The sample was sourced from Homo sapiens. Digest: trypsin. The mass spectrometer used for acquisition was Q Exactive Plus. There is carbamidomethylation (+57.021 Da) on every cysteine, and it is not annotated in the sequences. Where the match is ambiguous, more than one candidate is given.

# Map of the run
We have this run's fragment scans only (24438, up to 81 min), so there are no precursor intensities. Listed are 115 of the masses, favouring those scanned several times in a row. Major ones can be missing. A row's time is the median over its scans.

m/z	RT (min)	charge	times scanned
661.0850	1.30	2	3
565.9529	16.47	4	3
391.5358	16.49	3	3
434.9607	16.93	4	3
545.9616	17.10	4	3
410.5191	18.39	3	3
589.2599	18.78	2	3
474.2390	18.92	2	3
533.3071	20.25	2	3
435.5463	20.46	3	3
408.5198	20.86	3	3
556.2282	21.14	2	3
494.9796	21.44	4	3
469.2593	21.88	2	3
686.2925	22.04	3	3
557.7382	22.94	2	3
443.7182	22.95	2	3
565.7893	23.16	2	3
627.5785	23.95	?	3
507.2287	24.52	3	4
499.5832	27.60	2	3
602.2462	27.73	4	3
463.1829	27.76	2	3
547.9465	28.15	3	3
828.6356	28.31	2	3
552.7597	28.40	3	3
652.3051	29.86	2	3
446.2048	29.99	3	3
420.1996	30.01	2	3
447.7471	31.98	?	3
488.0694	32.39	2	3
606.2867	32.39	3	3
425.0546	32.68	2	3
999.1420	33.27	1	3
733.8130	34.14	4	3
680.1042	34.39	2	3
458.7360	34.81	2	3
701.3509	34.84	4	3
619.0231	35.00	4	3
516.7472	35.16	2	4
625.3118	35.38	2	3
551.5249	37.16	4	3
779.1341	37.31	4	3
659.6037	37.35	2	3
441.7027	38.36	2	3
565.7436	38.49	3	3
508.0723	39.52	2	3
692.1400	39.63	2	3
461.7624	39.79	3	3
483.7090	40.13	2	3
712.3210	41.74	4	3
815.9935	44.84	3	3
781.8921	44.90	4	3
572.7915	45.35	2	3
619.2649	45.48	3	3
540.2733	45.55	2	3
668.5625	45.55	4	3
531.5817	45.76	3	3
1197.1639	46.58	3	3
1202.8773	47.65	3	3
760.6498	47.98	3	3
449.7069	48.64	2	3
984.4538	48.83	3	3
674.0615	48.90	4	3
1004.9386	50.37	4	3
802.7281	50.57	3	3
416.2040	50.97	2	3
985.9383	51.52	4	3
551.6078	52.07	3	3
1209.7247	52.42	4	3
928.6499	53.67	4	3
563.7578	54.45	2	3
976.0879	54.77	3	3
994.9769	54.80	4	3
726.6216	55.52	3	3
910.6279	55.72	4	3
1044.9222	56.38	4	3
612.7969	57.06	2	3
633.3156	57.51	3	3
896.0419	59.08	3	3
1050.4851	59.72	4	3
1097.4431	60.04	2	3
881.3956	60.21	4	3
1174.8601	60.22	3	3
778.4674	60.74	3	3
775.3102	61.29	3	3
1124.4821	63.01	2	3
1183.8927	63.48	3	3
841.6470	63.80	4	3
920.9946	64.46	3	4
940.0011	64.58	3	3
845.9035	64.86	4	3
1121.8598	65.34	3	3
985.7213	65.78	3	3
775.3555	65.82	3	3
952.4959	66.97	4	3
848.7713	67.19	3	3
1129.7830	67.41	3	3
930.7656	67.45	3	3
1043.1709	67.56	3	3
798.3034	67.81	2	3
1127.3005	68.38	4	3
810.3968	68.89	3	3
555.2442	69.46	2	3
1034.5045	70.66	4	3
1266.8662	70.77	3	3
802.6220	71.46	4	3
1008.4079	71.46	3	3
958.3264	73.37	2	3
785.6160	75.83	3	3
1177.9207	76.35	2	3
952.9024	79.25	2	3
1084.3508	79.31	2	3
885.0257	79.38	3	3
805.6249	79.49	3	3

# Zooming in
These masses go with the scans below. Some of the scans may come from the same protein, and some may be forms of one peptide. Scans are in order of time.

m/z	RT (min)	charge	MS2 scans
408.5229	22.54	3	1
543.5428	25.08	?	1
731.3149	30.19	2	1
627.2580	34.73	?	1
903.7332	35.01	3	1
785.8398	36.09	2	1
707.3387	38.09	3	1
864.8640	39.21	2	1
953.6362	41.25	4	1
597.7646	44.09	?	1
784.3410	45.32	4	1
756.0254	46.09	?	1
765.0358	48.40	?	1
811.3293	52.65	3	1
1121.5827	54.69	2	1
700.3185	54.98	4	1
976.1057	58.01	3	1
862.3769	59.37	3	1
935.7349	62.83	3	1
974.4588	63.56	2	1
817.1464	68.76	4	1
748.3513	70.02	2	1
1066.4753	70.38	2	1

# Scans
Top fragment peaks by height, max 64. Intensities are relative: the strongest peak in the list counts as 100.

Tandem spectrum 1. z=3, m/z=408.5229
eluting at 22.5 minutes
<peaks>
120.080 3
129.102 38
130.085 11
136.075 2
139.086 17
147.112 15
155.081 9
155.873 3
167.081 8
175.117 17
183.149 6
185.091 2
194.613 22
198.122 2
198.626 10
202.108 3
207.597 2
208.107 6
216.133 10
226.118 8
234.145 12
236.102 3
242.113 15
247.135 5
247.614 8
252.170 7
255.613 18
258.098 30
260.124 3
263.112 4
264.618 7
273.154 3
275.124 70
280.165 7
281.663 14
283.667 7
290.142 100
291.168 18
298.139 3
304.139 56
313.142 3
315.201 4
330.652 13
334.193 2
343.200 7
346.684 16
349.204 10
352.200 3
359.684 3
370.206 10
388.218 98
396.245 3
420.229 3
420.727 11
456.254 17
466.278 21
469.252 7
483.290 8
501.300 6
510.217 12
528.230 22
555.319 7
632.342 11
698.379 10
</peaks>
ID: HHPSS[Phospho]PLPGSK
Assignment confidence: 80%
Other possibilities: HHPS[Phospho]SPLPGSK 20%
Assignments, assuming the first:
<peaks>
120.080 3 (none)
129.102 38 (y1-18)
130.085 11 (y1-17)
136.075 2 (none)
139.086 17 (none)
147.112 15 (y1)
155.081 9 (none)
155.873 3 (none)
167.081 8 (none)
175.117 17 (none)
183.149 6 (none)
185.091 2 (none)
194.613 22 (y4^2)
198.122 2 (none)
198.626 10 (none)
202.108 3 (none)
207.597 2 (none)
208.107 6 (none)
216.133 10 (y2-18)
226.118 8 (none)
234.145 12 (y2)
236.102 3 (none)
242.113 15 (int(PGS))
247.135 5 (none)
247.614 8 (none)
252.170 7 (none)
255.613 18 (none)
258.098 30 (none)
260.124 3 (none)
263.112 4 (none)
264.618 7 (b5-98^2)
273.154 3 (y3-18)
275.124 70 (b2)
280.165 7 (none)
281.663 14 (none)
283.667 7 (none)
290.142 100 (none)
291.168 18 (y3)
298.139 3 (none)
304.139 56 (none)
313.142 3 (b6-98^2)
315.201 4 (none)
330.652 13 (none)
334.193 2 (y7-98^2)
343.200 7 (none)
346.684 16 (none)
349.204 10 (none)
352.200 3 (none)
359.684 3 (none)
370.206 10 (y4-18)
388.218 98 (y4)
396.245 3 (none)
420.229 3 (none)
420.727 11 (none)
456.254 17 (none)
466.278 21 (none)
469.252 7 (none)
483.290 8 (y5-18)
501.300 6 (y5)
510.217 12 (none)
528.230 22 (b5-98)
555.319 7 (none)
632.342 11 (none)
698.379 10 (none)
</peaks>

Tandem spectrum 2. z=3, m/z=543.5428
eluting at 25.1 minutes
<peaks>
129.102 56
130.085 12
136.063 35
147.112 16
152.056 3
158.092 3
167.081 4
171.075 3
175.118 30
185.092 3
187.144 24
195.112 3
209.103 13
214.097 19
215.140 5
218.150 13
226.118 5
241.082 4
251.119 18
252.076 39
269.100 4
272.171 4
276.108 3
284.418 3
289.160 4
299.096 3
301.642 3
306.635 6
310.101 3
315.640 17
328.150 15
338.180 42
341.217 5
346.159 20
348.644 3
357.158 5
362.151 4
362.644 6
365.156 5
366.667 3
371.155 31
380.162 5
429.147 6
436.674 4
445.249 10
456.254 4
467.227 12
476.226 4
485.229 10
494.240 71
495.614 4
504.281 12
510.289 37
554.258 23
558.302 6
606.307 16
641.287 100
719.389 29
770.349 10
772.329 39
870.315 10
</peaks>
ID: AHHS[Phospho]SQEMSSEYR
Assignment confidence: 60%
Other possibilities: AHHSS[Phospho]QEMSSEYR 40%
Assignments, assuming the first:
<peaks>
129.102 56 (none)
130.085 12 (none)
136.063 35 (none)
147.112 16 (none)
152.056 3 (none)
158.092 3 (y1-17)
167.081 4 (none)
171.075 3 (none)
175.118 30 (y1)
185.092 3 (none)
187.144 24 (none)
195.112 3 (none)
209.103 13 (b2)
214.097 19 (none)
215.140 5 (none)
218.150 13 (none)
226.118 5 (none)
241.082 4 (none)
251.119 18 (none)
252.076 39 (none)
269.100 4 (none)
272.171 4 (none)
276.108 3 (none)
284.418 3 (none)
289.160 4 (none)
299.096 3 (none)
301.642 3 (none)
306.635 6 (none)
310.101 3 (none)
315.640 17 (b6-98^2)
328.150 15 (b3-18)
338.180 42 (y2)
341.217 5 (none)
346.159 20 (b3)
348.644 3 (none)
357.158 5 (none)
362.151 4 (none)
362.644 6 (none)
365.156 5 (none)
366.667 3 (none)
371.155 31 (none)
380.162 5 (b7-98^2)
429.147 6 (b7^2)
436.674 4 (none)
445.249 10 (none)
456.254 4 (none)
467.227 12 (y3)
476.226 4 (none)
485.229 10 (none)
494.240 71 (none)
495.614 4 (none)
504.281 12 (none)
510.289 37 (none)
554.258 23 (y4)
558.302 6 (none)
606.307 16 (none)
641.287 100 (y5)
719.389 29 (none)
770.349 10 (none)
772.329 39 (y6)
870.315 10 (none)
</peaks>

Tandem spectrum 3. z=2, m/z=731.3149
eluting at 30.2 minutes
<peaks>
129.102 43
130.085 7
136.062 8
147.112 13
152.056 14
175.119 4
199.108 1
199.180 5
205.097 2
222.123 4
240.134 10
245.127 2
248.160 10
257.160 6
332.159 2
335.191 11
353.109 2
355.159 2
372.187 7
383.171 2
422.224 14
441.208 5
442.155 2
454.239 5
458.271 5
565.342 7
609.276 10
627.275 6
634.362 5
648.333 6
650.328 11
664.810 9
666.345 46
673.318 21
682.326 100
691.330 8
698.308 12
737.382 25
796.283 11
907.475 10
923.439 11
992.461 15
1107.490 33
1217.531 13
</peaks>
ID: KQDS[Phospho]GEAPFSSTK
Assignment confidence: 99%
Assignments:
<peaks>
129.102 43 (y1-18)
130.085 7 (y1-17)
136.062 8 (none)
147.112 13 (y1)
152.056 14 (none)
175.119 4 (none)
199.108 1 (none)
199.180 5 (none)
205.097 2 (none)
222.123 4 (none)
240.134 10 (b2-17)
245.127 2 (int(PF))
248.160 10 (y2)
257.160 6 (b2)
332.159 2 (int(PFS))
335.191 11 (y3)
353.109 2 (none)
355.159 2 (b3-17)
372.187 7 (b3)
383.171 2 (none)
422.224 14 (y4)
441.208 5 (b4-98)
442.155 2 (none)
454.239 5 (none)
458.271 5 (none)
565.342 7 (none)
609.276 10 (b12-98^2)
627.275 6 (b6-98)
634.362 5 (none)
648.333 6 (y6-18)
650.328 11 (none)
664.810 9 (none)
666.345 46 (y6)
673.318 21 (none)
682.326 100 (precursor-98^2)
691.330 8 (none)
698.308 12 (b7-98)
737.382 25 (y7)
796.283 11 (b7)
907.475 10 (none)
923.439 11 (y9)
992.461 15 (y10-98)
1107.490 33 (y11-98)
1217.531 13 (b12-98)
</peaks>

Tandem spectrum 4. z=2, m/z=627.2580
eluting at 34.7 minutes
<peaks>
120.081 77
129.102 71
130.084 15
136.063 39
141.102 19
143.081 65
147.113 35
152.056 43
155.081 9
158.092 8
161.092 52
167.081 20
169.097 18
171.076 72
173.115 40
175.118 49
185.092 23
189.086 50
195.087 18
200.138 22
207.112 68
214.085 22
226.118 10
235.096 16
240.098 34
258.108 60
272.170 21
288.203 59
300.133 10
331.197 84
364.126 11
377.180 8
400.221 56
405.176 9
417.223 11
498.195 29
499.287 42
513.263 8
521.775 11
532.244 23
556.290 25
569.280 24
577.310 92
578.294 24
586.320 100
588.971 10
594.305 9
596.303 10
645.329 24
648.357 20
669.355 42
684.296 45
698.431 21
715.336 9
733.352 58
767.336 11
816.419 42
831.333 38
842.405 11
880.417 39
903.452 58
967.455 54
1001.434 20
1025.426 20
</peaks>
ID: STSFM[Oxidation]SVS[Phospho]PSK
Assignment confidence: 99%
Assignments:
<peaks>
120.081 77 (imm. F)
129.102 71 (y1-18)
130.084 15 (y1-17)
136.063 39 (none)
141.102 19 (none)
143.081 65 (none)
147.113 35 (y1)
152.056 43 (none)
155.081 9 (none)
158.092 8 (none)
161.092 52 (a2)
167.081 20 (int(PS-18))
169.097 18 (none)
171.076 72 (b2-18)
173.115 40 (none)
175.118 49 (none)
185.092 23 (int(PS))
189.086 50 (b2)
195.087 18 (none)
200.138 22 (none)
207.112 68 (none)
214.085 22 (none)
226.118 10 (none)
235.096 16 (none)
240.098 34 (none)
258.108 60 (b3-18)
272.170 21 (none)
288.203 59 (none)
300.133 10 (none)
331.197 84 (y3)
364.126 11 (int(VS[Phospho]P))
377.180 8 (none)
400.221 56 (y4-98)
405.176 9 (b4-18)
417.223 11 (none)
498.195 29 (y4)
499.287 42 (y5-98)
513.263 8 (none)
521.775 11 (none)
532.244 23 (none)
556.290 25 (none)
569.280 24 (none)
577.310 92 (none)
578.294 24 (none)
586.320 100 (y6-98)
588.971 10 (none)
594.305 9 (none)
596.303 10 (none)
645.329 24 (none)
648.357 20 (none)
669.355 42 (none)
684.296 45 (y6)
698.431 21 (none)
715.336 9 (none)
733.352 58 (y7-98)
767.336 11 (y7-64)
816.419 42 (none)
831.333 38 (y7)
842.405 11 (none)
880.417 39 (y8-98)
903.452 58 (none)
967.455 54 (y9-98)
1001.434 20 (y9-64)
1025.426 20 (none)
</peaks>

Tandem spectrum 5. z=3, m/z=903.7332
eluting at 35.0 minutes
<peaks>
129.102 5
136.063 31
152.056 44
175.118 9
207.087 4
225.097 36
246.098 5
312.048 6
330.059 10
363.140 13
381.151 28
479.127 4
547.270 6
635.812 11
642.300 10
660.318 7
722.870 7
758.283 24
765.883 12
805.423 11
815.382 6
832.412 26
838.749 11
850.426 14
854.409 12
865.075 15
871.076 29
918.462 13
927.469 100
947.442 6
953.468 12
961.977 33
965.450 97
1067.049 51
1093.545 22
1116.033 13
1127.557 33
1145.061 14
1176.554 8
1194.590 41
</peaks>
ID: HSSS[Phospho]PLS[Phospho]PGGPTHLTKPTTTSSSER
Assignment confidence: 80%
Other possibilities: HSS[Phospho]SPLS[Phospho]PGGPTHLTKPTTTSSSER 10%
Assignments, assuming the first:
<peaks>
129.102 5 (none)
136.063 31 (none)
152.056 44 (none)
175.118 9 (y1)
207.087 4 (b2-18)
225.097 36 (b2)
246.098 5 (none)
312.048 6 (none)
330.059 10 (none)
363.140 13 (none)
381.151 28 (b4-98)
479.127 4 (b4)
547.270 6 (y10^2)
635.812 11 (none)
642.300 10 (none)
660.318 7 (none)
722.870 7 (y13^2)
758.283 24 (b7-98)
765.883 12 (none)
805.423 11 (none)
815.382 6 (none)
832.412 26 (none)
838.749 11 (none)
850.426 14 (y16^2)
854.409 12 (none)
865.075 15 (none)
871.076 29 (precursor-98^3)
918.462 13 (y18-18^2)
927.469 100 (y18^2)
947.442 6 (y9-18)
953.468 12 (none)
961.977 33 (y19-98^2)
965.450 97 (y9)
1067.049 51 (y21-98^2)
1093.545 22 (y10)
1116.033 13 (y21^2)
1127.557 33 (none)
1145.061 14 (none)
1176.554 8 (none)
1194.590 41 (y11)
</peaks>

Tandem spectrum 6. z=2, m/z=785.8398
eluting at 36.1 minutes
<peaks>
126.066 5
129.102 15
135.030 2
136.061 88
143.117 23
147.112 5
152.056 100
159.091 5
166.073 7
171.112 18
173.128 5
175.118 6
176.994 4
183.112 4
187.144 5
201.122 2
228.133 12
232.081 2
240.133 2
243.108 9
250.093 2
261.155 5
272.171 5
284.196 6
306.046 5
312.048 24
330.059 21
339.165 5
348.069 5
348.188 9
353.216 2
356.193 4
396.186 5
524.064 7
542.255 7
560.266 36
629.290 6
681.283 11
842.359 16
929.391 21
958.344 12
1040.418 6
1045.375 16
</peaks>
ID: GILNQSSGSS[Phospho]PDSNK
Assignment confidence: 90%
Other possibilities: GILNQSS[Phospho]GSSPDSNK 5%
Assignments, assuming the first:
<peaks>
126.066 5 (none)
129.102 15 (y1-18)
135.030 2 (none)
136.061 88 (none)
143.117 23 (a2)
147.112 5 (y1)
152.056 100 (none)
159.091 5 (none)
166.073 7 (none)
171.112 18 (b2)
173.128 5 (none)
175.118 6 (none)
176.994 4 (none)
183.112 4 (none)
187.144 5 (none)
201.122 2 (none)
228.133 12 (none)
232.081 2 (none)
240.133 2 (none)
243.108 9 (none)
250.093 2 (none)
261.155 5 (y2)
272.171 5 (none)
284.196 6 (b3)
306.046 5 (none)
312.048 24 (none)
330.059 21 (none)
339.165 5 (none)
348.069 5 (none)
348.188 9 (y3)
353.216 2 (none)
356.193 4 (int(LNQ))
396.186 5 (none)
524.064 7 (none)
542.255 7 (y5-18)
560.266 36 (y5)
629.290 6 (y6-98)
681.283 11 (none)
842.359 16 (none)
929.391 21 (none)
958.344 12 (y9)
1040.418 6 (none)
1045.375 16 (y10)
</peaks>

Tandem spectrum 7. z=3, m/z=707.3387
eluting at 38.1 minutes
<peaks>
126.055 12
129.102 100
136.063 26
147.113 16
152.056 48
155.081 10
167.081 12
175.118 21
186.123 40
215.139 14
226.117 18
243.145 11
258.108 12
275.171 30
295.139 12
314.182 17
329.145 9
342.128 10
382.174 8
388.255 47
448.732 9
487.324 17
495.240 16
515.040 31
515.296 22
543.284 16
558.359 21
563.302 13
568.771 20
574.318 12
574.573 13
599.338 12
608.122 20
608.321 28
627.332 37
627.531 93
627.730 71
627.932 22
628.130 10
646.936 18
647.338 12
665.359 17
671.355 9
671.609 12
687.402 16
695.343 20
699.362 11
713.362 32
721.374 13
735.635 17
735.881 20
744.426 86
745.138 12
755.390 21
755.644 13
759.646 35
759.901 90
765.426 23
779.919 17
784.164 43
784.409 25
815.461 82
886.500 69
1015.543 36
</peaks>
ID: AGGKPSQSPS[Phospho]QEAAGEAVLGAK
Assignment confidence: 50%
Other possibilities: AGGKPSQS[Phospho]PSQEAAGEAVLGAK 40%; AGGKPS[Phospho]QSPSQEAAGEAVLGAK 10%
Assignments, assuming the first:
<peaks>
126.055 12 (none)
129.102 100 (y1-18)
136.063 26 (none)
147.113 16 (y1)
152.056 48 (none)
155.081 10 (none)
167.081 12 (none)
175.118 21 (none)
186.123 40 (none)
215.139 14 (none)
226.117 18 (none)
243.145 11 (int(GGK))
258.108 12 (int(AGE))
275.171 30 (y3)
295.139 12 (none)
314.182 17 (b4)
329.145 9 (int(QEA))
342.128 10 (none)
382.174 8 (none)
388.255 47 (y4)
448.732 9 (none)
487.324 17 (y5)
495.240 16 (none)
515.040 31 (none)
515.296 22 (none)
543.284 16 (none)
558.359 21 (y6)
563.302 13 (y12-18^2)
568.771 20 (b12-98^2)
574.318 12 (none)
574.573 13 (none)
599.338 12 (none)
608.122 20 (none)
608.321 28 (none)
627.332 37 (none)
627.531 93 (none)
627.730 71 (none)
627.932 22 (none)
628.130 10 (none)
646.936 18 (none)
647.338 12 (none)
665.359 17 (none)
671.355 9 (none)
671.609 12 (none)
687.402 16 (y7)
695.343 20 (b8-18)
699.362 11 (none)
713.362 32 (b8)
721.374 13 (none)
735.635 17 (none)
735.881 20 (none)
744.426 86 (y8)
745.138 12 (none)
755.390 21 (none)
755.644 13 (none)
759.646 35 (none)
759.901 90 (none)
765.426 23 (none)
779.919 17 (none)
784.164 43 (none)
784.409 25 (none)
815.461 82 (y9)
886.500 69 (y10)
1015.543 36 (y11)
</peaks>

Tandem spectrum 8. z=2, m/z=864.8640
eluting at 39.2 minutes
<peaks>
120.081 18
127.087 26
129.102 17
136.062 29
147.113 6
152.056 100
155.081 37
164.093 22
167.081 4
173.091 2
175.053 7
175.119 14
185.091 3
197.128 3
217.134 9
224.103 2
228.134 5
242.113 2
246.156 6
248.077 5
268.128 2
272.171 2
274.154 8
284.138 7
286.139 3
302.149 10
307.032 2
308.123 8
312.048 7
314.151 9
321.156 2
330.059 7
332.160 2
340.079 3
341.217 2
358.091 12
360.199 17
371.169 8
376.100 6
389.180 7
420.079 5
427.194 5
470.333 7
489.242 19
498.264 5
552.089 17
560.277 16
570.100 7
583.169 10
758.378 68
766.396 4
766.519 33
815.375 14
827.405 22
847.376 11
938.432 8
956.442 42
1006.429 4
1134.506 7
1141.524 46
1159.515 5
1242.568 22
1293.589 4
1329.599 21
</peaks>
ID: GPFSTGQES[Phospho]PTAENAR
Assignment confidence: 99%
Assignments:
<peaks>
120.081 18 (imm. F)
127.087 26 (a2)
129.102 17 (none)
136.062 29 (none)
147.113 6 (none)
152.056 100 (none)
155.081 37 (b2)
164.093 22 (none)
167.081 4 (none)
173.091 2 (int(TA))
175.053 7 (none)
175.119 14 (y1)
185.091 3 (none)
197.128 3 (none)
217.134 9 (none)
224.103 2 (none)
228.134 5 (none)
242.113 2 (none)
246.156 6 (y2)
248.077 5 (none)
268.128 2 (none)
272.171 2 (none)
274.154 8 (a3)
284.138 7 (b3-18)
286.139 3 (none)
302.149 10 (b3)
307.032 2 (none)
308.123 8 (none)
312.048 7 (none)
314.151 9 (int(PFS-18))
321.156 2 (none)
330.059 7 (none)
332.160 2 (int(PFS))
340.079 3 (none)
341.217 2 (none)
358.091 12 (none)
360.199 17 (y3)
371.169 8 (b4-18)
376.100 6 (none)
389.180 7 (b4)
420.079 5 (none)
427.194 5 (none)
470.333 7 (none)
489.242 19 (y4)
498.264 5 (none)
552.089 17 (none)
560.277 16 (y5)
570.100 7 (none)
583.169 10 (none)
758.378 68 (y7)
766.396 4 (none)
766.519 33 (none)
815.375 14 (none)
827.405 22 (y8-98)
847.376 11 (none)
938.432 8 (none)
956.442 42 (y9-98)
1006.429 4 (none)
1134.506 7 (none)
1141.524 46 (y11-98)
1159.515 5 (none)
1242.568 22 (y12-98)
1293.589 4 (none)
1329.599 21 (y13-98)
</peaks>

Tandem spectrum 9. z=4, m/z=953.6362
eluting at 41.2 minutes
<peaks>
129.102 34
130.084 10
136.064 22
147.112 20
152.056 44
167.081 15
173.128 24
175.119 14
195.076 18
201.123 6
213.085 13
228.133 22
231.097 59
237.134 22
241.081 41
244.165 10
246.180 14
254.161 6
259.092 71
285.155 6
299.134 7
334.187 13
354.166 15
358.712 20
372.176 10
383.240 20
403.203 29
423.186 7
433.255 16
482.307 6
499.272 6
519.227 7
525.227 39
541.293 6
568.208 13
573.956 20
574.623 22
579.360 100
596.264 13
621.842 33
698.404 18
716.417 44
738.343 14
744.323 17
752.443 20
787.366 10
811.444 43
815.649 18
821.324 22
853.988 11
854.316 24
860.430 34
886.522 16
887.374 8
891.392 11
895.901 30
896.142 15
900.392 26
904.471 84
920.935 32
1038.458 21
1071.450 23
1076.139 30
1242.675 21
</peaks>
ID: EELNGAMEHTNSNES[Phospho]DSS[Phospho]PGRS[Phospho]PMQAVHPVHVK
Assignment confidence: 25%
Other possibilities: EELNGAMEHTNS[Phospho]NESDSS[Phospho]PGRS[Phospho]PMQAVHPVHVK 25%; EELNGAMEHT[Phospho]NSNESDSS[Phospho]PGRS[Phospho]PMQAVHPVHVK 10%; EELNGAMEHTNSNESDS[Phospho]S[Phospho]PGRS[Phospho]PMQAVHPVHVK 10%
Assignments, assuming the first:
<peaks>
129.102 34 (y1-18)
130.084 10 (y1-17)
136.064 22 (none)
147.112 20 (y1)
152.056 44 (none)
167.081 15 (none)
173.128 24 (none)
175.119 14 (none)
195.076 18 (none)
201.123 6 (none)
213.085 13 (none)
228.133 22 (int(LN))
231.097 59 (a2)
237.134 22 (int(VH))
241.081 41 (b2-18)
244.165 10 (none)
246.180 14 (y2)
254.161 6 (none)
259.092 71 (b2)
285.155 6 (int(LNG))
299.134 7 (none)
334.187 13 (int(VHP))
354.166 15 (b3-18)
358.712 20 (y6^2)
372.176 10 (b3)
383.240 20 (y3)
403.203 29 (none)
423.186 7 (none)
433.255 16 (int(VHPV))
482.307 6 (y4)
499.272 6 (none)
519.227 7 (none)
525.227 39 (b5-18)
541.293 6 (none)
568.208 13 (none)
573.956 20 (y15^3)
574.623 22 (none)
579.360 100 (y5)
596.264 13 (b6-18)
621.842 33 (y11^2)
698.404 18 (none)
716.417 44 (y6)
738.343 14 (none)
744.323 17 (none)
752.443 20 (none)
787.366 10 (none)
811.444 43 (y15-98^2)
815.649 18 (none)
821.324 22 (none)
853.988 11 (none)
854.316 24 (none)
860.430 34 (y15^2)
886.522 16 (y8)
887.374 8 (none)
891.392 11 (none)
895.901 30 (none)
896.142 15 (none)
900.392 26 (none)
904.471 84 (none)
920.935 32 (none)
1038.458 21 (none)
1071.450 23 (none)
1076.139 30 (none)
1242.675 21 (y11)
</peaks>

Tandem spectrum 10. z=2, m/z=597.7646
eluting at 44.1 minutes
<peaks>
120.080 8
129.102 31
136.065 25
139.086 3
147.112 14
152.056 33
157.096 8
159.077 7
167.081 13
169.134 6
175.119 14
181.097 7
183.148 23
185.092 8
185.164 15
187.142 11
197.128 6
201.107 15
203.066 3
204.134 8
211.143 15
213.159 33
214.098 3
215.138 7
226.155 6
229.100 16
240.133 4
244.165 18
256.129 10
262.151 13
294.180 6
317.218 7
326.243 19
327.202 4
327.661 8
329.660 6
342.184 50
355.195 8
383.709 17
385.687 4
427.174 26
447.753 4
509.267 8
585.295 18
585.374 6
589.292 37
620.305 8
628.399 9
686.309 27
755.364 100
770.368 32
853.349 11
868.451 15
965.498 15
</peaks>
ID: MPLPS[Phospho]PTESR
Assignment confidence: 99%
Assignments:
<peaks>
120.080 8 (none)
129.102 31 (none)
136.065 25 (none)
139.086 3 (none)
147.112 14 (none)
152.056 33 (none)
157.096 8 (none)
159.077 7 (none)
167.081 13 (none)
169.134 6 (none)
175.119 14 (y1)
181.097 7 (none)
183.148 23 (none)
185.092 8 (none)
185.164 15 (none)
187.142 11 (none)
197.128 6 (none)
201.107 15 (a2)
203.066 3 (none)
204.134 8 (none)
211.143 15 (none)
213.159 33 (none)
214.098 3 (none)
215.138 7 (none)
226.155 6 (none)
229.100 16 (b2)
240.133 4 (none)
244.165 18 (none)
256.129 10 (none)
262.151 13 (y2)
294.180 6 (none)
317.218 7 (none)
326.243 19 (none)
327.202 4 (none)
327.661 8 (none)
329.660 6 (y6-98^2)
342.184 50 (b3)
355.195 8 (none)
383.709 17 (none)
385.687 4 (none)
427.174 26 (y7^2)
447.753 4 (none)
509.267 8 (none)
585.295 18 (none)
585.374 6 (none)
589.292 37 (y5)
620.305 8 (none)
628.399 9 (none)
686.309 27 (none)
755.364 100 (y7-98)
770.368 32 (none)
853.349 11 (y7)
868.451 15 (y8-98)
965.498 15 (y9-98)
</peaks>

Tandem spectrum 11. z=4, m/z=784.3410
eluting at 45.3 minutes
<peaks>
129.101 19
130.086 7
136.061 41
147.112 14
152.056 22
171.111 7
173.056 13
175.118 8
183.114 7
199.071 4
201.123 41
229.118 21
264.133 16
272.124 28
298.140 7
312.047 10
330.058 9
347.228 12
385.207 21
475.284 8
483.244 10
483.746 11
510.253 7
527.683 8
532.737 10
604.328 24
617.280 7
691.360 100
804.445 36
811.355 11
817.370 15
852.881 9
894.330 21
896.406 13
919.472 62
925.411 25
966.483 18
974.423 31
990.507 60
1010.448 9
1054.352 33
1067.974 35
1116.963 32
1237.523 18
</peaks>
ID: VES[Phospho]EESGDEEGKKHSS[Phospho]GIVADLSEQSLK
Assignment confidence: 20%
Other possibilities: VES[Phospho]EESGDEEGKKHS[Phospho]SGIVADLSEQSLK 15%; VES[Phospho]EES[Phospho]GDEEGKKHSSGIVADLSEQSLK 15%; VESEES[Phospho]GDEEGKKHSS[Phospho]GIVADLSEQSLK 15%
Assignments, assuming the first:
<peaks>
129.101 19 (y1-18)
130.086 7 (y1-17)
136.061 41 (none)
147.112 14 (y1)
152.056 22 (none)
171.111 7 (int(GI))
173.056 13 (int(GD))
175.118 8 (none)
183.114 7 (none)
199.071 4 (none)
201.123 41 (a2)
229.118 21 (b2)
264.133 16 (none)
272.124 28 (none)
298.140 7 (b3-98)
312.047 10 (none)
330.058 9 (none)
347.228 12 (y3)
385.207 21 (none)
475.284 8 (y4)
483.244 10 (none)
483.746 11 (none)
510.253 7 (none)
527.683 8 (none)
532.737 10 (none)
604.328 24 (y5)
617.280 7 (none)
691.360 100 (y6)
804.445 36 (y7)
811.355 11 (none)
817.370 15 (y15-17^2)
852.881 9 (none)
894.330 21 (none)
896.406 13 (none)
919.472 62 (y8)
925.411 25 (none)
966.483 18 (none)
974.423 31 (none)
990.507 60 (y9)
1010.448 9 (none)
1054.352 33 (none)
1067.974 35 (none)
1116.963 32 (b21-98^2)
1237.523 18 (none)
</peaks>

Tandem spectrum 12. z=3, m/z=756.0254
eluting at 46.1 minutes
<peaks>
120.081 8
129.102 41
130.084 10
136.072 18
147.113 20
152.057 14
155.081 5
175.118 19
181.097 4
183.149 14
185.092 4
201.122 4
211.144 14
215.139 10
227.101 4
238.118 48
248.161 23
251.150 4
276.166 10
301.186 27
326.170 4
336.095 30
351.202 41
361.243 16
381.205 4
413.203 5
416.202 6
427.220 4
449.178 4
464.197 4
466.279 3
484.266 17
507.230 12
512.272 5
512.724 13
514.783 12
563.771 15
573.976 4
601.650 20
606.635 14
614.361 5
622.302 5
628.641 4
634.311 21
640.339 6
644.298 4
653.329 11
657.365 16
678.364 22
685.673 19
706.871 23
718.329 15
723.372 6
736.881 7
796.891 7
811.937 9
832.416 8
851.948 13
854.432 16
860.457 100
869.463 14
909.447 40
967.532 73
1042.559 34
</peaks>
ID: IPGT[Phospho]PGAGGRLS[Phospho]PENNQVLTK
Assignment confidence: 90%
Assignments:
<peaks>
120.081 8 (none)
129.102 41 (y1-18)
130.084 10 (y1-17)
136.072 18 (none)
147.113 20 (y1)
152.057 14 (none)
155.081 5 (none)
175.118 19 (none)
181.097 4 (none)
183.149 14 (a2)
185.092 4 (none)
201.122 4 (none)
211.144 14 (b2)
215.139 10 (none)
227.101 4 (none)
238.118 48 (none)
248.161 23 (y2)
251.150 4 (none)
276.166 10 (none)
301.186 27 (none)
326.170 4 (none)
336.095 30 (int(PGT[Phospho]))
351.202 41 (b4-98)
361.243 16 (y3)
381.205 4 (none)
413.203 5 (none)
416.202 6 (none)
427.220 4 (none)
449.178 4 (b4)
464.197 4 (none)
466.279 3 (none)
484.266 17 (none)
507.230 12 (none)
512.272 5 (none)
512.724 13 (none)
514.783 12 (none)
563.771 15 (b12-98^2)
573.976 4 (none)
601.650 20 (none)
606.635 14 (none)
614.361 5 (none)
622.302 5 (none)
628.641 4 (none)
634.311 21 (none)
640.339 6 (none)
644.298 4 (none)
653.329 11 (none)
657.365 16 (none)
678.364 22 (none)
685.673 19 (none)
706.871 23 (none)
718.329 15 (y20^3)
723.372 6 (precursor-98^3)
736.881 7 (none)
796.891 7 (y14^2)
811.937 9 (y16-98^2)
832.416 8 (y15^2)
851.948 13 (none)
854.432 16 (none)
860.457 100 (y17-98^2)
869.463 14 (none)
909.447 40 (y17^2)
967.532 73 (none)
1042.559 34 (y9)
</peaks>

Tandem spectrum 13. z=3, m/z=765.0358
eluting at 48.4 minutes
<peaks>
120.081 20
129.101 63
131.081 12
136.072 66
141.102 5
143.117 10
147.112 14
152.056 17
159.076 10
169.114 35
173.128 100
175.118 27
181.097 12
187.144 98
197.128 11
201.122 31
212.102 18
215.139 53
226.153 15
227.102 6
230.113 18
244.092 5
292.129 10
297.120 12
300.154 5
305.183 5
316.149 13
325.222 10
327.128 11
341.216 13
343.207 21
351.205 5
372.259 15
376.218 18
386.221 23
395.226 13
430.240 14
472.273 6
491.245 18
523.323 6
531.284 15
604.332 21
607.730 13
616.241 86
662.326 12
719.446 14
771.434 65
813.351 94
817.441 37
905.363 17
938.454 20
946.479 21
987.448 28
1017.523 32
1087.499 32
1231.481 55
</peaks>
ID: TLEPVKPPTVPNDY[Phospho]MTSPAR
Assignment confidence: 90%
Assignments:
<peaks>
120.081 20 (none)
129.101 63 (none)
131.081 12 (none)
136.072 66 (none)
141.102 5 (none)
143.117 10 (none)
147.112 14 (none)
152.056 17 (none)
159.076 10 (none)
169.114 35 (none)
173.128 100 (none)
175.118 27 (y1)
181.097 12 (none)
187.144 98 (a2)
197.128 11 (b2-18)
201.122 31 (none)
212.102 18 (none)
215.139 53 (b2)
226.153 15 (none)
227.102 6 (none)
230.113 18 (none)
244.092 5 (none)
292.129 10 (none)
297.120 12 (none)
300.154 5 (none)
305.183 5 (none)
316.149 13 (none)
325.222 10 (int(PVK))
327.128 11 (int(PND))
341.216 13 (none)
343.207 21 (y3)
351.205 5 (none)
372.259 15 (none)
376.218 18 (none)
386.221 23 (none)
395.226 13 (int(PPTV))
430.240 14 (y4)
472.273 6 (none)
491.245 18 (none)
523.323 6 (none)
531.284 15 (y5)
604.332 21 (none)
607.730 13 (y10-17^2)
616.241 86 (y10^2)
662.326 12 (y6)
719.446 14 (none)
771.434 65 (none)
813.351 94 (y14^2)
817.441 37 (none)
905.363 17 (y7)
938.454 20 (none)
946.479 21 (none)
987.448 28 (none)
1017.523 32 (none)
1087.499 32 (none)
1231.481 55 (y10)
</peaks>

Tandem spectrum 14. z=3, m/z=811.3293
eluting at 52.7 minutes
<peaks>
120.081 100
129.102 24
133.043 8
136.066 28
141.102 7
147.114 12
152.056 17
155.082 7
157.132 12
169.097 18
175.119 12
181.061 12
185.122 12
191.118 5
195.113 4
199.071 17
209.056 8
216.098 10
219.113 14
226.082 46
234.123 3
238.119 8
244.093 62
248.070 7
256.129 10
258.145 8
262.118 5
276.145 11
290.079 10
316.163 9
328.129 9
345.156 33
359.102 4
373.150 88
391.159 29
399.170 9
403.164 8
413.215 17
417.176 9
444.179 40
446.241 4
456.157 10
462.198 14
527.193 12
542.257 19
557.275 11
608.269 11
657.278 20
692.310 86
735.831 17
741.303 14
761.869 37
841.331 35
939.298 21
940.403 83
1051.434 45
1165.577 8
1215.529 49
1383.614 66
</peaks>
ID: ENFALECSPAFQVS[Phospho]DDEHEK
Assignment confidence: 99%
Assignments:
<peaks>
120.081 100 (imm. F)
129.102 24 (y1-18)
133.043 8 (imm. C(cam))
136.066 28 (none)
141.102 7 (int(PA-28))
147.114 12 (y1)
152.056 17 (none)
155.082 7 (none)
157.132 12 (none)
169.097 18 (int(PA))
175.119 12 (none)
181.061 12 (none)
185.122 12 (none)
191.118 5 (int(FA-28))
195.113 4 (none)
199.071 17 (none)
209.056 8 (none)
216.098 10 (a2)
219.113 14 (int(FA))
226.082 46 (b2-18)
234.123 3 (int(NF-28))
238.119 8 (int(SPA-18))
244.093 62 (b2)
248.070 7 (int(CS))
256.129 10 (int(SPA))
258.145 8 (y2-18)
262.118 5 (int(NF))
276.145 11 (none)
290.079 10 (int(EC))
316.163 9 (int(PAF))
328.129 9 (none)
345.156 33 (none)
359.102 4 (none)
373.150 88 (b3-18)
391.159 29 (b3)
399.170 9 (none)
403.164 8 (int(LEC))
413.215 17 (y3)
417.176 9 (none)
444.179 40 (b4-18)
446.241 4 (int(NFAL))
456.157 10 (none)
462.198 14 (b4)
527.193 12 (none)
542.257 19 (y4)
557.275 11 (b5-18)
608.269 11 (y10-98^2)
657.278 20 (y5)
692.310 86 (y12-98^2)
735.831 17 (y13-98^2)
741.303 14 (y12^2)
761.869 37 (none)
841.331 35 (y7-98)
939.298 21 (y7)
940.403 83 (y8-98)
1051.434 45 (none)
1165.577 8 (none)
1215.529 49 (y10-98)
1383.614 66 (y12-98)
</peaks>

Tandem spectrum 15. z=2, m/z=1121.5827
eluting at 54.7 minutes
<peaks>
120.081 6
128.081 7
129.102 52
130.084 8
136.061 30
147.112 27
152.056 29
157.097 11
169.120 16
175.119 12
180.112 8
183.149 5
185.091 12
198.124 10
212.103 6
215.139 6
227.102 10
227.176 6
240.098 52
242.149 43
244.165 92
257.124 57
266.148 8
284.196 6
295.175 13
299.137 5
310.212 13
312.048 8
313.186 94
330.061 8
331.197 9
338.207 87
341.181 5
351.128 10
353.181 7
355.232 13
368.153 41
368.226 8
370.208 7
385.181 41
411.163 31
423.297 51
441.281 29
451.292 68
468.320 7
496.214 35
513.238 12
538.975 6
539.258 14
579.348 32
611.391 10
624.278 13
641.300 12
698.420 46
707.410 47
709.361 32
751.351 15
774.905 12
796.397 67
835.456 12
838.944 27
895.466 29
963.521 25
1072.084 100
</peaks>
ID: [Gln->pyro-Glu]-QLLLQQQQQQQVSGLKS[Phospho]PK
Assignment confidence: 99%
Assignments:
<peaks>
120.081 6 (none)
128.081 7 (none)
129.102 52 (y1-18)
130.084 8 (y1-17)
136.061 30 (none)
147.112 27 (y1)
152.056 29 (none)
157.097 11 (none)
169.120 16 (none)
175.119 12 (none)
180.112 8 (none)
183.149 5 (none)
185.091 12 (none)
198.124 10 (none)
212.103 6 (none)
215.139 6 (none)
227.102 10 (none)
227.176 6 (int(LL))
240.098 52 (none)
242.149 43 (int(LQ))
244.165 92 (y2)
257.124 57 (int(QQ))
266.148 8 (none)
284.196 6 (none)
295.175 13 (none)
299.137 5 (none)
310.212 13 (a3)
312.048 8 (none)
313.186 94 (y3-98)
330.061 8 (none)
331.197 9 (none)
338.207 87 (b3)
341.181 5 (none)
351.128 10 (none)
353.181 7 (none)
355.232 13 (int(LLQ))
368.153 41 (none)
368.226 8 (none)
370.208 7 (int(LQQ))
385.181 41 (int(QQQ))
411.163 31 (y3)
423.297 51 (a4)
441.281 29 (y4-98)
451.292 68 (b4)
468.320 7 (int(LLLQ))
496.214 35 (none)
513.238 12 (int(QQQQ))
538.975 6 (none)
539.258 14 (y4)
579.348 32 (b5)
611.391 10 (y6-98)
624.278 13 (none)
641.300 12 (none)
698.420 46 (y7-98)
707.410 47 (b6)
709.361 32 (y6)
751.351 15 (none)
774.905 12 (none)
796.397 67 (y7)
835.456 12 (b7)
838.944 27 (none)
895.466 29 (y8)
963.521 25 (b8)
1072.084 100 (none)
</peaks>

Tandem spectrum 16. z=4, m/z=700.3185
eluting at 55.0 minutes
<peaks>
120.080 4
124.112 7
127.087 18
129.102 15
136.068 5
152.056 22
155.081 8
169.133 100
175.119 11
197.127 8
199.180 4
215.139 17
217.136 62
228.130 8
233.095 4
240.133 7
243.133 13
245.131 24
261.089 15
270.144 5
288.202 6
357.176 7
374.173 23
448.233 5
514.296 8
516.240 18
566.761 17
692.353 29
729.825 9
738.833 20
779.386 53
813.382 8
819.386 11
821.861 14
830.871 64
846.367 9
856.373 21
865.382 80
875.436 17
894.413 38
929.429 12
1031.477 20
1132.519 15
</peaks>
ID: LMELLNEKS[Phospho]PSSQETHDSPFCLR
Assignment confidence: 85%
Other possibilities: LMELLNEKSPSS[Phospho]QETHDSPFCLR 5%
Assignments, assuming the first:
<peaks>
120.080 4 (imm. F)
124.112 7 (none)
127.087 18 (none)
129.102 15 (none)
136.068 5 (none)
152.056 22 (none)
155.081 8 (none)
169.133 100 (none)
175.119 11 (y1)
197.127 8 (none)
199.180 4 (none)
215.139 17 (int(EL-28))
217.136 62 (a2)
228.130 8 (none)
233.095 4 (int(ME-28))
240.133 7 (none)
243.133 13 (int(EL))
245.131 24 (b2)
261.089 15 (int(ME))
270.144 5 (none)
288.202 6 (y2)
357.176 7 (int(LNE))
374.173 23 (b3)
448.233 5 (y3)
514.296 8 (none)
516.240 18 (y8^2)
566.761 17 (y9^2)
692.353 29 (y5)
729.825 9 (y12-18^2)
738.833 20 (y12^2)
779.386 53 (y6)
813.382 8 (none)
819.386 11 (none)
821.861 14 (y14-18^2)
830.871 64 (y14^2)
846.367 9 (none)
856.373 21 (none)
865.382 80 (y15-98^2)
875.436 17 (none)
894.413 38 (y7)
929.429 12 (y16-98^2)
1031.477 20 (y8)
1132.519 15 (y9)
</peaks>

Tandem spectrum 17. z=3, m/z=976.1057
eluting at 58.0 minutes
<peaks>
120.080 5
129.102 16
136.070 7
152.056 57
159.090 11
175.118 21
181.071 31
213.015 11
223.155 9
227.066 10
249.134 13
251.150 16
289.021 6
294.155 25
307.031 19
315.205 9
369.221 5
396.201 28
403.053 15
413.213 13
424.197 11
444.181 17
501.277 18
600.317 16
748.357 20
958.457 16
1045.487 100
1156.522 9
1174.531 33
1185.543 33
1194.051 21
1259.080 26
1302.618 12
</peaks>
ID: unidentified

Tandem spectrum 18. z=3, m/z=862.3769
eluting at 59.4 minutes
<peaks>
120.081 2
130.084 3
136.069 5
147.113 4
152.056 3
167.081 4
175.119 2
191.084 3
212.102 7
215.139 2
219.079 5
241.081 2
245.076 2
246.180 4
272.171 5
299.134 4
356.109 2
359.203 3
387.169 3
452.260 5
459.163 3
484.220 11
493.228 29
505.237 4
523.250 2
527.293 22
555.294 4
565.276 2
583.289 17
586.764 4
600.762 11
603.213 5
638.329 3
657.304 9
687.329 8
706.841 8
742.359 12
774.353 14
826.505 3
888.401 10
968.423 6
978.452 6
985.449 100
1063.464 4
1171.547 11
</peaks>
ID: SMVS[Phospho]PVPS[Phospho]PTGTISVPNSCPASPR
Assignment confidence: 70%
Other possibilities: SMVS[Phospho]PVPSPTGT[Phospho]ISVPNSCPASPR 15%; SMVS[Phospho]PVPSPT[Phospho]GTISVPNSCPASPR 10%
Assignments, assuming the first:
<peaks>
120.081 2 (none)
130.084 3 (none)
136.069 5 (none)
147.113 4 (none)
152.056 3 (none)
167.081 4 (none)
175.119 2 (y1)
191.084 3 (a2)
212.102 7 (int(PN))
215.139 2 (int(TI))
219.079 5 (b2)
241.081 2 (none)
245.076 2 (none)
246.180 4 (none)
272.171 5 (y2)
299.134 4 (int(PNS))
356.109 2 (none)
359.203 3 (y3)
387.169 3 (b4-98)
452.260 5 (none)
459.163 3 (int(PNSC))
484.220 11 (b5-98)
493.228 29 (y9^2)
505.237 4 (none)
523.250 2 (none)
527.293 22 (y5)
555.294 4 (none)
565.276 2 (none)
583.289 17 (b6-98)
586.764 4 (none)
600.762 11 (none)
603.213 5 (none)
638.329 3 (none)
657.304 9 (none)
687.329 8 (y6)
706.841 8 (none)
742.359 12 (none)
774.353 14 (y7)
826.505 3 (none)
888.401 10 (y8)
968.423 6 (y9-17)
978.452 6 (none)
985.449 100 (y9)
1063.464 4 (none)
1171.547 11 (y11)
</peaks>

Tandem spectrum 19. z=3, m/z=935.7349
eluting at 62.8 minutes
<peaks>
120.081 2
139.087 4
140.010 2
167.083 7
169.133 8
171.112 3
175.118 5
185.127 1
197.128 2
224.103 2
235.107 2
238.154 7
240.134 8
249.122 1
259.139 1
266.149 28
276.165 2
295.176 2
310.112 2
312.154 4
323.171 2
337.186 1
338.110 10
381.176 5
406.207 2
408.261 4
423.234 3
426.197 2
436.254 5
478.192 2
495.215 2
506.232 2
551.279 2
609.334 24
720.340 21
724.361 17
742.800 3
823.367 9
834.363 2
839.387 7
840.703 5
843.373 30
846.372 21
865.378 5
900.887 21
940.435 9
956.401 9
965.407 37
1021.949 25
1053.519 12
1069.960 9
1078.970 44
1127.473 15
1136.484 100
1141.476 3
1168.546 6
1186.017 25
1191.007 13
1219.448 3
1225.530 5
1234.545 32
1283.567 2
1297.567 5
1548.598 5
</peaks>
ID: LGS[Phospho]PVDNLEDMDRDDLTDDSVFTR
Assignment confidence: 99%
Assignments:
<peaks>
120.081 2 (imm. F)
139.087 4 (none)
140.010 2 (none)
167.083 7 (none)
169.133 8 (int(PV-28))
171.112 3 (b2)
175.118 5 (y1)
185.127 1 (none)
197.128 2 (int(PV))
224.103 2 (none)
235.107 2 (none)
238.154 7 (none)
240.134 8 (b3-98)
249.122 1 (int(FT))
259.139 1 (y2-17)
266.149 28 (none)
276.165 2 (y2)
295.176 2 (none)
310.112 2 (a3)
312.154 4 (int(PVD))
323.171 2 (none)
337.186 1 (b4-98)
338.110 10 (b3)
381.176 5 (none)
406.207 2 (y3-17)
408.261 4 (none)
423.234 3 (y3)
426.197 2 (int(PVDN))
436.254 5 (b5-98)
478.192 2 (none)
495.215 2 (none)
506.232 2 (none)
551.279 2 (b6-98)
609.334 24 (y5)
720.340 21 (y12^2)
724.361 17 (y6)
742.800 3 (none)
823.367 9 (y21^3)
834.363 2 (y14-18^2)
839.387 7 (y7)
840.703 5 (none)
843.373 30 (y14^2)
846.372 21 (none)
865.378 5 (none)
900.887 21 (y15^2)
940.435 9 (y8)
956.401 9 (y16-18^2)
965.407 37 (y16^2)
1021.949 25 (y17^2)
1053.519 12 (y9)
1069.960 9 (y18-18^2)
1078.970 44 (y18^2)
1127.473 15 (y19-18^2)
1136.484 100 (y19^2)
1141.476 3 (none)
1168.546 6 (y10)
1186.017 25 (y20^2)
1191.007 13 (none)
1219.448 3 (none)
1225.530 5 (y21-18^2)
1234.545 32 (y21^2)
1283.567 2 (y11)
1297.567 5 (y23-98^2)
1548.598 5 (none)
</peaks>

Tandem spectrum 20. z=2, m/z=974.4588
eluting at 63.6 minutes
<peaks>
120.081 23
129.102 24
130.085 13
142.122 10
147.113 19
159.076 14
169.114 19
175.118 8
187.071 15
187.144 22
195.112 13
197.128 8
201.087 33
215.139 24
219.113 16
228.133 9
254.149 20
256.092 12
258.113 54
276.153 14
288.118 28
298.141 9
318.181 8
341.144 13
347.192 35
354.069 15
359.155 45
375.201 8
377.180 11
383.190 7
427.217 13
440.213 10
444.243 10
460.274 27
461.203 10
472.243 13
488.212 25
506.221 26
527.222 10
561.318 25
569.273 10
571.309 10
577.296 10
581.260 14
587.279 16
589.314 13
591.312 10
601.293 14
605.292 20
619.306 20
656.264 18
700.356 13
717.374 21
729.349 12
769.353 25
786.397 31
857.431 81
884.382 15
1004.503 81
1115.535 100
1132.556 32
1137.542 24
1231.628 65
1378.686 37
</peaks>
ID: ITGEAFVQFAS[Phospho]QELAEK
Assignment confidence: 99%
Assignments:
<peaks>
120.081 23 (imm. F)
129.102 24 (y1-18)
130.085 13 (y1-17)
142.122 10 (none)
147.113 19 (y1)
159.076 14 (int(TG))
169.114 19 (none)
175.118 8 (none)
187.071 15 (int(GE))
187.144 22 (a2)
195.112 13 (none)
197.128 8 (b2-18)
201.087 33 (int(EA))
215.139 24 (b2)
219.113 16 (int(AF))
228.133 9 (int(VQ))
254.149 20 (b3-18)
256.092 12 (none)
258.113 54 (none)
276.153 14 (y2)
288.118 28 (int(TGE))
298.141 9 (none)
318.181 8 (int(AFV))
341.144 13 (none)
347.192 35 (y3)
354.069 15 (none)
359.155 45 (int(TGEA))
375.201 8 (int(FVQ))
377.180 11 (none)
383.190 7 (b4-18)
427.217 13 (none)
440.213 10 (none)
444.243 10 (a5)
460.274 27 (y4)
461.203 10 (none)
472.243 13 (b5)
488.212 25 (none)
506.221 26 (none)
527.222 10 (none)
561.318 25 (none)
569.273 10 (none)
571.309 10 (y5-18)
577.296 10 (none)
581.260 14 (none)
587.279 16 (none)
589.314 13 (y5)
591.312 10 (a6)
601.293 14 (b6-18)
605.292 20 (none)
619.306 20 (b6)
656.264 18 (none)
700.356 13 (b7-18)
717.374 21 (y6)
729.349 12 (none)
769.353 25 (none)
786.397 31 (y7-98)
857.431 81 (y8-98)
884.382 15 (y7)
1004.503 81 (y9-98)
1115.535 100 (none)
1132.556 32 (y10-98)
1137.542 24 (none)
1231.628 65 (y11-98)
1378.686 37 (y12-98)
</peaks>

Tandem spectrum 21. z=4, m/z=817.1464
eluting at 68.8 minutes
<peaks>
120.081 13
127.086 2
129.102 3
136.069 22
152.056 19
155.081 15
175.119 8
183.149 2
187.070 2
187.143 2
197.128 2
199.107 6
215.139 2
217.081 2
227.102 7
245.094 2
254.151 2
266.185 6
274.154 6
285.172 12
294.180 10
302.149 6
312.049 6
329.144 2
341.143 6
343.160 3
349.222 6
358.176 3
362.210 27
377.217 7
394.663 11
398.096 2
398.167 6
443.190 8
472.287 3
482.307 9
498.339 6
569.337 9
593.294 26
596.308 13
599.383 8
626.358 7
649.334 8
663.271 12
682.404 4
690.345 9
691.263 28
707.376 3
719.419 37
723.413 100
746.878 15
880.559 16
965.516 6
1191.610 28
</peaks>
ID: SET[Phospho]PPVPPPPPYLASYPGFPENGAPGPPISR
Assignment confidence: 85%
Other possibilities: S[Phospho]ETPPVPPPPPYLASYPGFPENGAPGPPISR 5%
Assignments, assuming the first:
<peaks>
120.081 13 (imm. F)
127.086 2 (int(PG-28))
129.102 3 (none)
136.069 22 (none)
152.056 19 (none)
155.081 15 (int(PG))
175.119 8 (y1)
183.149 2 (none)
187.070 2 (none)
187.143 2 (none)
197.128 2 (int(PV))
199.107 6 (int(PE-28))
215.139 2 (none)
217.081 2 (b2)
227.102 7 (int(PE))
245.094 2 (none)
254.151 2 (none)
266.185 6 (none)
274.154 6 (none)
285.172 12 (y5^2)
294.180 10 (int(PPV))
302.149 6 (int(PGF))
312.049 6 (none)
329.144 2 (none)
341.143 6 (int(PEN))
343.160 3 (none)
349.222 6 (none)
358.176 3 (int(PPY))
362.210 27 (y7^2)
377.217 7 (none)
394.663 11 (none)
398.096 2 (b3)
398.167 6 (int(PENG))
443.190 8 (none)
472.287 3 (y4)
482.307 9 (none)
498.339 6 (none)
569.337 9 (y5)
593.294 26 (b6-98)
596.308 13 (y12^2)
599.383 8 (none)
626.358 7 (y6)
649.334 8 (int(PPPPPY))
663.271 12 (a6)
682.404 4 (none)
690.345 9 (b7-98)
691.263 28 (b6)
707.376 3 (none)
719.419 37 (none)
723.413 100 (y7)
746.878 15 (y15^2)
880.559 16 (none)
965.516 6 (y10)
1191.610 28 (y12)
</peaks>

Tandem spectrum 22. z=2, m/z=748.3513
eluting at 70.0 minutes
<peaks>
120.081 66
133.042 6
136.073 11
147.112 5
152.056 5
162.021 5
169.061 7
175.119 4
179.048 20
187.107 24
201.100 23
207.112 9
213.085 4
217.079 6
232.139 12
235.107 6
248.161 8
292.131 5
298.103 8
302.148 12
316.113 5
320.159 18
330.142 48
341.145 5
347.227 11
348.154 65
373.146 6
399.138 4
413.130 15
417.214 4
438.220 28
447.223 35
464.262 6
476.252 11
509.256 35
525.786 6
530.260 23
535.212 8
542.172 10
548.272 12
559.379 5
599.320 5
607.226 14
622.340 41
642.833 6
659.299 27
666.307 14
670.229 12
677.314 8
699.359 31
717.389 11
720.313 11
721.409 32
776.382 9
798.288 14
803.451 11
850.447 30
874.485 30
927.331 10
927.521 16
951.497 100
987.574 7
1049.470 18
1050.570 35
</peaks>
ID: [Acetyl]-ASFVTEVLAHS[Phospho]GR
Assignment confidence: 99%
Assignments:
<peaks>
120.081 66 (imm. F)
133.042 6 (none)
136.073 11 (none)
147.112 5 (none)
152.056 5 (none)
162.021 5 (none)
169.061 7 (none)
175.119 4 (y1)
179.048 20 (none)
187.107 24 (none)
201.100 23 (none)
207.112 9 (int(SF-28))
213.085 4 (none)
217.079 6 (none)
232.139 12 (y2)
235.107 6 (int(SF))
248.161 8 (none)
292.131 5 (none)
298.103 8 (none)
302.148 12 (none)
316.113 5 (none)
320.159 18 (a3)
330.142 48 (b3-18)
341.145 5 (none)
347.227 11 (none)
348.154 65 (b3)
373.146 6 (none)
399.138 4 (y3)
413.130 15 (none)
417.214 4 (none)
438.220 28 (y4-98)
447.223 35 (b4)
464.262 6 (none)
476.252 11 (y9-98^2)
509.256 35 (y5-98)
525.786 6 (y10-98^2)
530.260 23 (b5-18)
535.212 8 (none)
542.172 10 (none)
548.272 12 (b5)
559.379 5 (none)
599.320 5 (y11-98^2)
607.226 14 (y5)
622.340 41 (y6-98)
642.833 6 (y12-98^2)
659.299 27 (b6-18)
666.307 14 (none)
670.229 12 (none)
677.314 8 (b6)
699.359 31 (precursor-98^2)
717.389 11 (none)
720.313 11 (y6)
721.409 32 (y7-98)
776.382 9 (b7)
798.288 14 (none)
803.451 11 (none)
850.447 30 (y8-98)
874.485 30 (none)
927.331 10 (none)
927.521 16 (none)
951.497 100 (y9-98)
987.574 7 (none)
1049.470 18 (y9)
1050.570 35 (y10-98)
</peaks>

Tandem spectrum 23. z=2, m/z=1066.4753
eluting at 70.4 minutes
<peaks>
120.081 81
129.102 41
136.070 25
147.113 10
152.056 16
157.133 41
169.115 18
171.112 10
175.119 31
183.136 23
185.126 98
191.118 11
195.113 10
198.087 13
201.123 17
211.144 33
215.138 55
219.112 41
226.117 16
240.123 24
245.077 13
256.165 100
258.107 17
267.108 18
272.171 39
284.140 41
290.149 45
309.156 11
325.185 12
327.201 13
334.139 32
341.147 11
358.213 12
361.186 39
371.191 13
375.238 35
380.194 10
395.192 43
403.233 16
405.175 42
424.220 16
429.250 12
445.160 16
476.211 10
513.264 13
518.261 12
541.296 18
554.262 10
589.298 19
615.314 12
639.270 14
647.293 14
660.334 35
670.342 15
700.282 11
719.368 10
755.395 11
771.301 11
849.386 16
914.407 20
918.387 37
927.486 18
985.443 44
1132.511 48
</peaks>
ID: LAAFADALEFADEEKES[Phospho]PV
Assignment confidence: 99%
Assignments:
<peaks>
120.081 81 (imm. F)
129.102 41 (none)
136.070 25 (none)
147.113 10 (none)
152.056 16 (none)
157.133 41 (a2)
169.115 18 (none)
171.112 10 (none)
175.119 31 (none)
183.136 23 (none)
185.126 98 (b2)
191.118 11 (none)
195.113 10 (none)
198.087 13 (none)
201.123 17 (none)
211.144 33 (none)
215.138 55 (y2)
219.112 41 (none)
226.117 16 (none)
240.123 24 (none)
245.077 13 (none)
256.165 100 (b3)
258.107 17 (int(ADA))
267.108 18 (none)
272.171 39 (none)
284.140 41 (none)
290.149 45 (int(AAF))
309.156 11 (none)
325.185 12 (none)
327.201 13 (none)
334.139 32 (int(FAD))
341.147 11 (none)
358.213 12 (none)
361.186 39 (int(AAFA))
371.191 13 (int(ADAL))
375.238 35 (a4)
380.194 10 (none)
395.192 43 (none)
403.233 16 (b4)
405.175 42 (int(AFAD))
424.220 16 (none)
429.250 12 (none)
445.160 16 (none)
476.211 10 (none)
513.264 13 (none)
518.261 12 (none)
541.296 18 (y5-98)
554.262 10 (none)
589.298 19 (b6)
615.314 12 (none)
639.270 14 (y5)
647.293 14 (none)
660.334 35 (b7)
670.342 15 (y6-98)
700.282 11 (none)
719.368 10 (none)
755.395 11 (b8-18)
771.301 11 (none)
849.386 16 (none)
914.407 20 (y8-98)
918.387 37 (none)
927.486 18 (none)
985.443 44 (y9-98)
1132.511 48 (y10-98)
</peaks>

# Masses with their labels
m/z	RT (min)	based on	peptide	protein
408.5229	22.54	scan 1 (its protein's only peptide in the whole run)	HHPSS[Phospho]PLPGSK (site uncertain)	KANSL3 (rests on one peptide)
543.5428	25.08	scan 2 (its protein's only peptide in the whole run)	AHHS[Phospho]SQEMSSEYR (site uncertain)	PCYT2 (rests on one peptide)
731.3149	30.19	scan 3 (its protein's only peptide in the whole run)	KQDS[Phospho]GEAPFSSTK	TTC3 (rests on one peptide)
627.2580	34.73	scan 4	STSFM[Oxidation]SVS[Phospho]PSK	DEPTOR
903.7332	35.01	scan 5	HSSS[Phospho]PLS[Phospho]PGGPTHLTKPTTTSSSER (site uncertain)	NCOR2
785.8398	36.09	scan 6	GILNQSSGSS[Phospho]PDSNK (site uncertain)	PIK3C2A
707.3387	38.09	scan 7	AGGKPSQSPS[Phospho]QEAAGEAVLGAK (site uncertain)	ABL1 (or a close relative)
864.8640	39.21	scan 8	GPFSTGQES[Phospho]PTAENAR	LAS1L
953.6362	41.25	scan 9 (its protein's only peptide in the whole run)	EELNGAMEHTNSNES[Phospho]DSS[Phospho]PGRS[Phospho]PMQAVHPVHVK (only a guess)	FOXP1, if the peptide is right (rests on one peptide)
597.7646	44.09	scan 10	MPLPS[Phospho]PTESR	OFD1
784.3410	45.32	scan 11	VES[Phospho]EESGDEEGKKHSS[Phospho]GIVADLSEQSLK (only a guess)	PPP1R7, if the peptide is right
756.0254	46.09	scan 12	IPGT[Phospho]PGAGGRLS[Phospho]PENNQVLTK	TAF12
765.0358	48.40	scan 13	TLEPVKPPTVPNDY[Phospho]MTSPAR	ABI1
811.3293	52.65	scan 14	ENFALECSPAFQVS[Phospho]DDEHEK	SGO2
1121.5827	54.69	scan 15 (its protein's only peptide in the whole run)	[Gln->pyro-Glu]-QLLLQQQQQQQVSGLKS[Phospho]PK	FOXP1 (rests on one peptide)
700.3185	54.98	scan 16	LMELLNEKS[Phospho]PSSQETHDSPFCLR (site uncertain)	DEPTOR
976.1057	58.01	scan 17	unknown	-
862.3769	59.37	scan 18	SMVS[Phospho]PVPS[Phospho]PTGTISVPNSCPASPR (site uncertain)	FOXK1
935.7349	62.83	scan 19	LGS[Phospho]PVDNLEDMDRDDLTDDSVFTR	ZNF318
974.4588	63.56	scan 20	ITGEAFVQFAS[Phospho]QELAEK	HNRNPF
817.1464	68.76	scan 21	SET[Phospho]PPVPPPPPYLASYPGFPENGAPGPPISR (site uncertain)	PRRC2A
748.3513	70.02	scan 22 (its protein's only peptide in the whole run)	[Acetyl]-ASFVTEVLAHS[Phospho]GR	ZW10 (rests on one peptide)
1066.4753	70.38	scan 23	LAAFADALEFADEEKES[Phospho]PV	NOL9

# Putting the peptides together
- Scans 4 and 16: 2 peptides of DEP domain-containing mTOR-interacting protein (DEPTOR, Q8TB45). These scans cover residues 227-249 and 258-268 of its 409 residues.